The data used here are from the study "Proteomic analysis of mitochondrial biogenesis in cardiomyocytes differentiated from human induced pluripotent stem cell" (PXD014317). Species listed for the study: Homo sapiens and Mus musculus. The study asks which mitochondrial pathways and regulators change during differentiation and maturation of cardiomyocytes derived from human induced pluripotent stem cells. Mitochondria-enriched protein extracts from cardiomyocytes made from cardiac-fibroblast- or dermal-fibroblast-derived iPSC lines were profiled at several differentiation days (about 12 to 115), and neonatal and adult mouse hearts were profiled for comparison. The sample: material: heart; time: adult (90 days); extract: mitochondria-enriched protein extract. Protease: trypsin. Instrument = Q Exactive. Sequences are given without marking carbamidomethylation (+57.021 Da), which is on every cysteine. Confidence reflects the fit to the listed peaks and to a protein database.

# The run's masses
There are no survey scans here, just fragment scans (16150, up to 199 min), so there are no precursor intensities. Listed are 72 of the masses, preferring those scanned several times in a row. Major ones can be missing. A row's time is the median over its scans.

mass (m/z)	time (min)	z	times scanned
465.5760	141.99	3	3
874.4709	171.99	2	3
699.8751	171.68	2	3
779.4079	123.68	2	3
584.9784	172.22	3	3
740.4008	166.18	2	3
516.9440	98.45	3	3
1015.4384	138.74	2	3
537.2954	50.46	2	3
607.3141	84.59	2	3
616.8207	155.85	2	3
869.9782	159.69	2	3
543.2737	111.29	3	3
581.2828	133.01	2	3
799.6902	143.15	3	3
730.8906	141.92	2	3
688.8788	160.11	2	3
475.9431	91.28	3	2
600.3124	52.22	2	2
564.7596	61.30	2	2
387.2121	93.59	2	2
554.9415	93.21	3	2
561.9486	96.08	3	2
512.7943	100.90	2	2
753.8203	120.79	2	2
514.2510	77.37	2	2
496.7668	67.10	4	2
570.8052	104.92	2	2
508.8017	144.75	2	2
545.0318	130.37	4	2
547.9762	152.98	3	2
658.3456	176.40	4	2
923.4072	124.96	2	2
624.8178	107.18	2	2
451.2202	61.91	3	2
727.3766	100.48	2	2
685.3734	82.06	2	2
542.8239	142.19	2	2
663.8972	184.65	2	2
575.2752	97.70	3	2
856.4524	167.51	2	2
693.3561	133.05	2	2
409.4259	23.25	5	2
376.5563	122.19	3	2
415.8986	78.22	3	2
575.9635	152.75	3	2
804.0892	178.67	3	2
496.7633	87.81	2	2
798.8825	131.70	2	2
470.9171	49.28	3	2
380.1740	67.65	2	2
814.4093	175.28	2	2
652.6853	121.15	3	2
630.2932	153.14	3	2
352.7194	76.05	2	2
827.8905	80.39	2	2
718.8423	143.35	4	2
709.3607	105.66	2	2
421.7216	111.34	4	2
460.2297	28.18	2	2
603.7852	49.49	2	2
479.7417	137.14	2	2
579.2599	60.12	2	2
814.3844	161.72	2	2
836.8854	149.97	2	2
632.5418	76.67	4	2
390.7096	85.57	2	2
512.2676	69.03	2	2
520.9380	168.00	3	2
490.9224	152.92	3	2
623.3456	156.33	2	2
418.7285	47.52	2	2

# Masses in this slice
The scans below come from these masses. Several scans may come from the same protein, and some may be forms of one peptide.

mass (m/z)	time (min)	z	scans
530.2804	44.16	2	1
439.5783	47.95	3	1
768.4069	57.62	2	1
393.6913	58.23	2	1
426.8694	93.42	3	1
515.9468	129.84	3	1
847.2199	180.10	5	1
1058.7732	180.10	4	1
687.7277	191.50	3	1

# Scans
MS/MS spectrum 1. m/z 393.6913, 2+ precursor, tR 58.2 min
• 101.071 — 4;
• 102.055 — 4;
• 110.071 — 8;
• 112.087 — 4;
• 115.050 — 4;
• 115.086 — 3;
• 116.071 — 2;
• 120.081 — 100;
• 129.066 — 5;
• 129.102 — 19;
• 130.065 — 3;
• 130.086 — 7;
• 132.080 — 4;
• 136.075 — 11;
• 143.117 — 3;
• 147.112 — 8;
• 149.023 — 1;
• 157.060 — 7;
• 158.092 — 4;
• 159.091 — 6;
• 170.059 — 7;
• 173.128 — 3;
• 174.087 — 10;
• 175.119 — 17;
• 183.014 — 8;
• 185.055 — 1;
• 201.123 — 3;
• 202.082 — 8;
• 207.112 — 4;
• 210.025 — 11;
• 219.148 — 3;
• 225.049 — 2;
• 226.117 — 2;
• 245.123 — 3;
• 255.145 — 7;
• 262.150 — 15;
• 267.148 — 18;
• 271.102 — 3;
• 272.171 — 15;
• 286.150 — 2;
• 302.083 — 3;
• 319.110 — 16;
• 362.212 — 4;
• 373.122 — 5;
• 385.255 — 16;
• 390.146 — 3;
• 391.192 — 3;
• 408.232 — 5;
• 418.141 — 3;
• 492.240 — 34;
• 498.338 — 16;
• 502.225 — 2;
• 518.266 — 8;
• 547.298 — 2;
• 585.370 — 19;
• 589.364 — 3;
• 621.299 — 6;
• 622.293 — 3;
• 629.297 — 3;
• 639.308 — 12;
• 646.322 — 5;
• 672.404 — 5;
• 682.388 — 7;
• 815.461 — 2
Likeliest peptide: TNPSDPR
Probability: 45%
Also possible: another sequence or form [55%]
Protein: Roundabout homolog 1 (Robo1, O89026), if the peptide is right
Explained peaks: 175.119 y1; 272.171 y2; 286.150 y5(2+); 158.092 y1-NH3; 255.145 y2-NH3; 112.087 imm. R-NH3

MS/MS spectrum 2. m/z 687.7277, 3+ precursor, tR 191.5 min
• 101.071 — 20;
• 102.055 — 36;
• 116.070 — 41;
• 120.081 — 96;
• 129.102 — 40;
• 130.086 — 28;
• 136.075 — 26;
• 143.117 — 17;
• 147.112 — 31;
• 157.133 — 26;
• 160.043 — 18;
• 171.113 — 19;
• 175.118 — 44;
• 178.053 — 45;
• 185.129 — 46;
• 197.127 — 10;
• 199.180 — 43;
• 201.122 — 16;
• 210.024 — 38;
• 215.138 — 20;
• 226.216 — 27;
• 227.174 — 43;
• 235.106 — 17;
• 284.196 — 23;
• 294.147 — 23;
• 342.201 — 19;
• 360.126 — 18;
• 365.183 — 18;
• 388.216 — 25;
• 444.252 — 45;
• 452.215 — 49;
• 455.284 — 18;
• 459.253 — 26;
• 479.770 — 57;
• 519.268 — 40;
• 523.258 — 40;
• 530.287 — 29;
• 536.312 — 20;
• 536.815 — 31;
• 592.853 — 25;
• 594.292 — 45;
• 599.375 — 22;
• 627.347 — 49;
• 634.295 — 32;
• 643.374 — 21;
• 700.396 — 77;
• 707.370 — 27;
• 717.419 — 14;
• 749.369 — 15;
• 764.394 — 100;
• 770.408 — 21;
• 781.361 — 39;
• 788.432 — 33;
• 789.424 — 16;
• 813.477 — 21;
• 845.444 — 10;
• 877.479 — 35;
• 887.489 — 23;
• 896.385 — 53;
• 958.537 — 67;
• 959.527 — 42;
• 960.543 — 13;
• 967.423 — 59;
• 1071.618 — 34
Likeliest peptide: IAAQGFTVVAILLGLAASAM[+15.9949]K
Probability: 99%
Protein: HIG1 domain family member 2A (Higd2a, Q9CQJ1)
Explained peaks: 147.112 y1; 294.147 y2; 365.183 y3; 452.215 y4; 523.258 y5; 594.292 y6; 707.370 y7; 764.394 y8; 877.479 y9; 185.129 b2; 788.432 b8; 887.489 b9; 958.537 b10; 1071.618 b11; 129.102 y1-H2O; 130.086 y1-NH3; 388.216 y4-CH4SO; 459.253 y5-CH4SO; 643.374 y7-CH4SO; 700.396 y8-CH4SO; 813.477 y9-CH4SO; 770.408 b8-H2O; 157.133 a2; 284.196 VAI internal; 101.071 imm. Q; 120.081 imm. F

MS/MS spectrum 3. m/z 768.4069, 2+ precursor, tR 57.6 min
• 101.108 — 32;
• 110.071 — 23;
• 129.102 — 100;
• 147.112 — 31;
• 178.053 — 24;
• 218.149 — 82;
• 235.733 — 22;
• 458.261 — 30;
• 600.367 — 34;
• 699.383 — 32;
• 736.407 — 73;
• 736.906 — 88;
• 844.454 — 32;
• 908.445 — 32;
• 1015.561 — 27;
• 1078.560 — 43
Likeliest peptide: KSEIGIAM[+15.9949]GSGTAVAK
Probability: 90%
Protein: Sarcoplasmic/endoplasmic reticulum calcium ATPase 2 (Atp2a2, O55143)
Explained peaks: 147.112 y1; 218.149 y2; 908.445 y10; 1078.560 y12; 458.261 b4; 129.102 y1-H2O; 844.454 y10-CH4SO; 101.108 a1; 736.407 prec-CH4SO(2+); 736.906 prec-CH4SO(2+) M+1

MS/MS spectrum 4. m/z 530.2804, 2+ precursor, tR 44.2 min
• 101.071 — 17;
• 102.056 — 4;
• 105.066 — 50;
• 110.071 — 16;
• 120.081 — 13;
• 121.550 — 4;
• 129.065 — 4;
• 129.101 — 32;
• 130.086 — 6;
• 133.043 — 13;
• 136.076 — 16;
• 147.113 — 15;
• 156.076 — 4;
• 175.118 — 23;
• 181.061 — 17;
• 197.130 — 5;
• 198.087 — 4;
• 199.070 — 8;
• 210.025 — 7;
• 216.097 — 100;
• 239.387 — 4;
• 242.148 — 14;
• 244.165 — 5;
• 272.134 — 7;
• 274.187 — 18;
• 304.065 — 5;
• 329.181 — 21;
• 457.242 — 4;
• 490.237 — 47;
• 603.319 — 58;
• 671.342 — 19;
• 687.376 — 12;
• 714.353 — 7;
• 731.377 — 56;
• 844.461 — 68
Likeliest peptide: SQLQISNNR
Probability: 99%
Protein: Desmoplakin (DSP, P15924, Homo sapiens)
Explained peaks: 175.118 y1; 490.237 y4; 603.319 y5; 731.377 y6; 844.461 y7; 216.097 b2; 329.181 b3; 457.242 b4; 272.134 y2-NH3; 714.353 y6-NH3; 198.087 b2-H2O; 199.070 b2-NH3; 242.148 QL internal; 101.071 imm. Q

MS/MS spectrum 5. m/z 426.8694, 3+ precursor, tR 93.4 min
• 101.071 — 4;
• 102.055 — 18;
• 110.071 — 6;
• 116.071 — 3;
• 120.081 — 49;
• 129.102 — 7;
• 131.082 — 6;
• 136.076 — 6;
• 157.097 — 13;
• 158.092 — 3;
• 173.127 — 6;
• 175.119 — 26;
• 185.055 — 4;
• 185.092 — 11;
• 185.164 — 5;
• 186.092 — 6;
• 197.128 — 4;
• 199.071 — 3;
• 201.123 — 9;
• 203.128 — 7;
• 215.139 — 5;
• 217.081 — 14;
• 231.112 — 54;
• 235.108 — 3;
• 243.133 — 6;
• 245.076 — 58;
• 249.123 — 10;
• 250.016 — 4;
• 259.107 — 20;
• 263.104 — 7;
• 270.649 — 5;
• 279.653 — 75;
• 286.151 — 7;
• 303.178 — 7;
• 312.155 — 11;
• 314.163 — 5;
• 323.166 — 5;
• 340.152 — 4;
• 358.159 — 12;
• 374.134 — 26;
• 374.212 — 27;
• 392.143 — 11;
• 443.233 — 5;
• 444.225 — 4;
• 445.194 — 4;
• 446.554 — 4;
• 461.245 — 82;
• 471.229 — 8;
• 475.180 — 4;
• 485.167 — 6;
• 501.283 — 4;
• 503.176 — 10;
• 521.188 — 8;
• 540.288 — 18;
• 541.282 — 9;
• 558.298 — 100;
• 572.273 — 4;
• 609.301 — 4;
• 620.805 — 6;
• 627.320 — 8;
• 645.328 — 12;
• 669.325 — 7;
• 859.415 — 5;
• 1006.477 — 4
Likeliest peptide: EFDELSPSAQR
Probability: 99%
Protein: Sarcoplasmic/endoplasmic reticulum calcium ATPase 2 (Atp2a2, O55143)
Explained peaks: 175.119 y1; 303.178 y2; 374.212 y3; 461.245 y4; 558.298 y5; 279.653 y5(2+); 645.328 y6; 323.166 y6(2+); 444.225 y8(2+); 392.143 b3; 521.188 b4; 158.092 y1-NH3; 286.151 y2-NH3; 443.233 y4-H2O; 540.288 y5-H2O; 541.282 y5-NH3; 270.649 y5-H2O(2+); 627.320 y6-H2O; 314.163 y6-H2O(2+); 259.107 b2-H2O; 374.134 b3-H2O; 503.176 b4-H2O; 102.055 a1; 249.123 a2; 157.097 SP-CO internal; 173.127 LS-CO internal; 185.092 SP internal; 201.123 LS internal; 215.139 EL-CO internal; 217.081 DE-CO internal; 235.108 FD-CO internal; 243.133 EL internal; 245.076 DE internal; 263.104 FD internal; 340.152 DEL-H2O internal; 358.159 DEL internal; 445.194 DELS internal; 101.071 imm. Q; 120.081 imm. F

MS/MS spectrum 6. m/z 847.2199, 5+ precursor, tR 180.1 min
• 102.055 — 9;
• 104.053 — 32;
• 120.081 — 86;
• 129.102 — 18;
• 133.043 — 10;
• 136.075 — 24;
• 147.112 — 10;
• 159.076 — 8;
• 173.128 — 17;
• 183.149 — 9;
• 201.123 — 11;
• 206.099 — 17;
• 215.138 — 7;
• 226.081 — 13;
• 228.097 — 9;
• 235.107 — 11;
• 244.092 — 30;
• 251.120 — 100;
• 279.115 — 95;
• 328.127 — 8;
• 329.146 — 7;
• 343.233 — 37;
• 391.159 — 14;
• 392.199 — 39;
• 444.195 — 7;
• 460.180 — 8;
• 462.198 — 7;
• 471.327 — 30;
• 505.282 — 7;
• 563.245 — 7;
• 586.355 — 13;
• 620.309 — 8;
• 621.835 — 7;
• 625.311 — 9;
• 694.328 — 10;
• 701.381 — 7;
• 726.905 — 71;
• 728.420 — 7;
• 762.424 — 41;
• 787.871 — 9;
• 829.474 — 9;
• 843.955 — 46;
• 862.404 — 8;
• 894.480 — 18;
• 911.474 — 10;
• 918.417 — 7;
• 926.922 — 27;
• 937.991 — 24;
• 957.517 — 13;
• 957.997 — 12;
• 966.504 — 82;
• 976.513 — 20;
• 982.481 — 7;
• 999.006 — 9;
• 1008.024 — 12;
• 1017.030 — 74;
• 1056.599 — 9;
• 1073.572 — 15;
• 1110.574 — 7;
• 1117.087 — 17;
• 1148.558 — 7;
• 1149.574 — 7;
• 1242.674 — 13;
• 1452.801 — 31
Likeliest peptide: MFILDKVEGDTCSLNEFSITGSTYAPIGEVQKDDKPVK
Probability: 99%
Protein: Sarcoplasmic/endoplasmic reticulum calcium ATPase 2 (Atp2a2, O55143)
Explained peaks: 147.112 y1; 343.233 y3; 471.327 y4; 586.355 y5; 701.381 y6; 829.474 y7; 1056.599 y9; 1242.674 y11; 621.835 y11(2+); 1452.801 y13; 726.905 y13(2+); 762.424 y14(2+); 843.955 y15(2+); 894.480 y16(2+); 937.991 y17(2+); 966.504 y18(2+); 1017.030 y19(2+); 1073.572 y20(2+); 1117.087 y21(2+); 279.115 b2; 392.199 b3; 505.282 b4; 620.309 b5; 976.513 b8; 1148.558 b10; 625.311 b11(2+); 862.404 b15(2+); 926.922 b16(2+); 129.102 y1-H2O; 957.997 y18-NH3(2+); 1008.024 y19-H2O(2+); 918.417 b16-NH3(2+); 251.120 a2; 159.076 TG internal; 173.128 SL-CO internal; 201.123 SL internal; 215.138 IT internal; 226.081 NE-H2O internal; 235.107 FS internal; 244.092 NE internal; 391.159 NEF internal; 462.198 TCSL internal; 102.055 imm. E; 104.053 imm. M; 120.081 imm. F; 133.043 imm. C(cam); 136.075 imm. Y

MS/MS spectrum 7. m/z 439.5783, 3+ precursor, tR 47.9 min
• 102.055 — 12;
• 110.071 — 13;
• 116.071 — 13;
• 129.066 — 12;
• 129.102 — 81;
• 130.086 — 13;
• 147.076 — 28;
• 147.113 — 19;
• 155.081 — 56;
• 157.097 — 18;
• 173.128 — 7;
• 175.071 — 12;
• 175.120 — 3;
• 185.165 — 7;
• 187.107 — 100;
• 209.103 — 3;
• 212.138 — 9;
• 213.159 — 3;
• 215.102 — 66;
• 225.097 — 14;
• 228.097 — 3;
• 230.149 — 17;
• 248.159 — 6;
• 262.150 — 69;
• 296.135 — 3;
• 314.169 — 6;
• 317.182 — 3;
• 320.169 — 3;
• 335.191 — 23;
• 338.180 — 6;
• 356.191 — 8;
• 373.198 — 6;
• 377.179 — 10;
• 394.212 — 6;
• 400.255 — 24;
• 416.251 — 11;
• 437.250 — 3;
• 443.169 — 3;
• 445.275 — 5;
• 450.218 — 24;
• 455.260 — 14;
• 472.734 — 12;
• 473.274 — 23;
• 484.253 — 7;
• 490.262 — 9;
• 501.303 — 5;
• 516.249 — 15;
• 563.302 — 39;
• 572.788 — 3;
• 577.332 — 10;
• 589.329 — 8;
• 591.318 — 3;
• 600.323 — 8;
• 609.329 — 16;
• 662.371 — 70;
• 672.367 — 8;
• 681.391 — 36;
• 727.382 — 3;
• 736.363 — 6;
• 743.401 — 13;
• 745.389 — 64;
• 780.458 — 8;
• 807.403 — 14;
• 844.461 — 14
Likeliest peptide: VGSTKVPM[+15.9949]TPGVK
Probability: 99%
Protein: Sarcoplasmic/endoplasmic reticulum calcium ATPase 2 (Atp2a2, O55143)
Explained peaks: 147.113 y1; 400.255 y4; 501.303 y5; 745.389 y7; 373.198 y7(2+); 844.461 y8; 609.329 y12(2+); 157.097 b2; 473.274 b5; 130.086 y1-NH3; 681.391 y7-CH4SO; 727.382 y7-H2O; 780.458 y8-CH4SO; 577.332 y12-CH4SO(2+); 600.323 y12-H2O(2+); 455.260 b5-H2O; 129.102 a2; 445.275 a5; 317.182 STK internal; 416.251 STKV internal
Likely interfering peptide: SSLSHAM[+15.9949]VIDSR, 3+, precursor 440.22. Ions: 175.071 b2; 175.120 y1; 262.150 y2; 377.179 y3; 490.262 y4; 589.329 y5; 736.363 y6; 807.403 y7

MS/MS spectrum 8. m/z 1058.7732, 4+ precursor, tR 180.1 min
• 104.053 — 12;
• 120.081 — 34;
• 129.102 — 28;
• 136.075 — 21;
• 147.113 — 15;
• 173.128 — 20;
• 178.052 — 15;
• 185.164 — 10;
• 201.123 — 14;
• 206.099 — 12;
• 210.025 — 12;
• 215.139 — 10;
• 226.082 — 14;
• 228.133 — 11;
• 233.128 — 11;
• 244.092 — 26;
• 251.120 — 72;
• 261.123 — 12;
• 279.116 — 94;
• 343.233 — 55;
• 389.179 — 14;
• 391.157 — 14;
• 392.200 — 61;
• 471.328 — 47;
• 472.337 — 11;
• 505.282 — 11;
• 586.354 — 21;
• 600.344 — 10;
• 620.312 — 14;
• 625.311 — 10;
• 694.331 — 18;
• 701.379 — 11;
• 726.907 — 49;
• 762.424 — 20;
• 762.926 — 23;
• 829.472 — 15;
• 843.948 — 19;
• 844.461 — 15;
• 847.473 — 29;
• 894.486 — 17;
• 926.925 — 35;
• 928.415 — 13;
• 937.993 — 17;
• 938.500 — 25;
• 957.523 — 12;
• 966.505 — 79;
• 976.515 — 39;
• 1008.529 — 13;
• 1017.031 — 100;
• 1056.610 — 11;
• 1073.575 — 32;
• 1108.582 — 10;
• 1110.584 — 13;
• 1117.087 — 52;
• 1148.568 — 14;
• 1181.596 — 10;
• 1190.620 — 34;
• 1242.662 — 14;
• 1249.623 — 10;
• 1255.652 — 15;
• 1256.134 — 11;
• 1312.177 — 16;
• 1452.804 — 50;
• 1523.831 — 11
The same neutral mass as scan 6, at another charge and at about the same time. Recurring here: scan 6's y14(2+), y15(2+), y16(2+), y17(2+), y18(2+), y19(2+), y20(2+) and y21(2+).
Likeliest peptide: MFILDKVEGDTCSLNEFSITGSTYAPIGEVQKDDKPVK
Probability: 99%
Protein: Sarcoplasmic/endoplasmic reticulum calcium ATPase 2 (Atp2a2, O55143)
Explained peaks: 147.113 y1; 343.233 y3; 471.328 y4; 586.354 y5; 701.379 y6; 829.472 y7; 957.523 y8; 1056.610 y9; 1242.662 y11; 1452.804 y13; 726.907 y13(2+); 1523.831 y14; 762.424 y14(2+); 843.948 y15(2+); 894.486 y16(2+); 937.993 y17(2+); 966.505 y18(2+); 1017.031 y19(2+); 1073.575 y20(2+); 1117.087 y21(2+); 1190.620 y22(2+); 1312.177 y24(2+); 279.116 b2; 392.200 b3; 505.282 b4; 620.312 b5; 847.473 b7; 976.515 b8; 1148.568 b10; 1249.623 b11; 625.311 b11(2+); 926.925 b16(2+); 129.102 y1-H2O; 1008.529 y19-NH3(2+); 1108.582 y21-NH3(2+); 251.120 a2; 173.128 SL-CO internal; 201.123 SL internal; 215.139 IT internal; 226.082 NE-H2O internal; 228.133 LN internal; 244.092 NE internal; 104.053 imm. M; 120.081 imm. F; 136.075 imm. Y; 762.926 y14(2+) M+1; 938.500 y17(2+) M+1

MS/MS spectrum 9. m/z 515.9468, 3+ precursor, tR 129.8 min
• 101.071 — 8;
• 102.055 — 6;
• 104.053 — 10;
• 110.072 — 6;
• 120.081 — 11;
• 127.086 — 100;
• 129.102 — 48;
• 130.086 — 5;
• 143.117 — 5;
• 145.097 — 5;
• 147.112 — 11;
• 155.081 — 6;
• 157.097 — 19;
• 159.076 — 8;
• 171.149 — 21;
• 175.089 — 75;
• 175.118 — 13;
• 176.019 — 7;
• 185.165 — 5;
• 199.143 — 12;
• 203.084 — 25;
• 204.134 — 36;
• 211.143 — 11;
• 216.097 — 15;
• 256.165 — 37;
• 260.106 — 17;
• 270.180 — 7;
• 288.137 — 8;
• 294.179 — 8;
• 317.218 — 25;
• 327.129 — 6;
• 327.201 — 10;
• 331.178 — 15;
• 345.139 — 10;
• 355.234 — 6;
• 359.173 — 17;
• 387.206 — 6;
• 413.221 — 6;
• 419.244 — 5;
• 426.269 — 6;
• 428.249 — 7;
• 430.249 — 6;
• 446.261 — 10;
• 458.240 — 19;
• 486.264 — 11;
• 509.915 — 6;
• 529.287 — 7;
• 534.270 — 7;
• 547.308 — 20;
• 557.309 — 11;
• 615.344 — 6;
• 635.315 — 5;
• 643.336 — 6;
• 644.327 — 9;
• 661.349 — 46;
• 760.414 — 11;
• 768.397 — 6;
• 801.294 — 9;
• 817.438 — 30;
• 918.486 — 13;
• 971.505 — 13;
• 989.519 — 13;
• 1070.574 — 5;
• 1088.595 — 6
Likeliest peptide: AMGVVVATGVNTEIGK
Probability: 99%
Protein: Sarcoplasmic/endoplasmic reticulum calcium ATPase 2 (Atp2a2, O55143)
Explained peaks: 147.112 y1; 204.134 y2; 317.218 y3; 446.261 y4; 547.308 y5; 661.349 y6; 331.178 y6(2+); 760.414 y7; 817.438 y8; 918.486 y9; 989.519 y10; 1088.595 y11; 203.084 b2; 260.106 b3; 359.173 b4; 458.240 b5; 557.309 b6; 129.102 y1-H2O; 130.086 y1-NH3; 428.249 y4-H2O; 643.336 y6-H2O; 644.327 y6-NH3; 971.505 y10-H2O; 486.264 y10-H2O(2+); 1070.574 y11-H2O; 768.397 b9-H2O; 175.089 a2; 430.249 a5; 157.097 GV internal; 159.076 TG internal; 171.149 VV-CO internal; 199.143 VV internal; 216.097 NT internal; 256.165 GVV internal; 270.180 VVA internal; 288.137 MGV internal; 327.129 NTE-H2O internal; 345.139 NTE internal; 355.234 GVVV internal; 387.206 MGVV internal; 102.055 imm. E; 104.053 imm. M

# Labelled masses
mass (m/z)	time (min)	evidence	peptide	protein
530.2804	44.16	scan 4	SQLQISNNR	DSP
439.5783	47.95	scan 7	VGSTKVPM[+15.9949]TPGVK	Atp2a2
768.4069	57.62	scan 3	KSEIGIAM[+15.9949]GSGTAVAK	Atp2a2
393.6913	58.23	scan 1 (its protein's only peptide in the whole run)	TNPSDPR (only a guess)	Robo1, if the peptide is right (rests on one peptide)
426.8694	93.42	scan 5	EFDELSPSAQR	Atp2a2
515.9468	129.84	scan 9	AMGVVVATGVNTEIGK	Atp2a2
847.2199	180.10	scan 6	MFILDKVEGDTCSLNEFSITGSTYAPIGEVQKDDKPVK	Atp2a2
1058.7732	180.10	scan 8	MFILDKVEGDTCSLNEFSITGSTYAPIGEVQKDDKPVK	Atp2a2
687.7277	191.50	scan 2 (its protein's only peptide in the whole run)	IAAQGFTVVAILLGLAASAM[+15.9949]K	Higd2a (rests on one peptide)

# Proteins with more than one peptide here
- Scans 3, 5, 6, 7, 8 and 9: 5 peptides of Sarcoplasmic/endoplasmic reticulum calcium ATPase 2 (Atp2a2, O55143). These scans cover residues 219-234, 366-403, 529-541, 656-666 and 712-727 of its 1044 residues.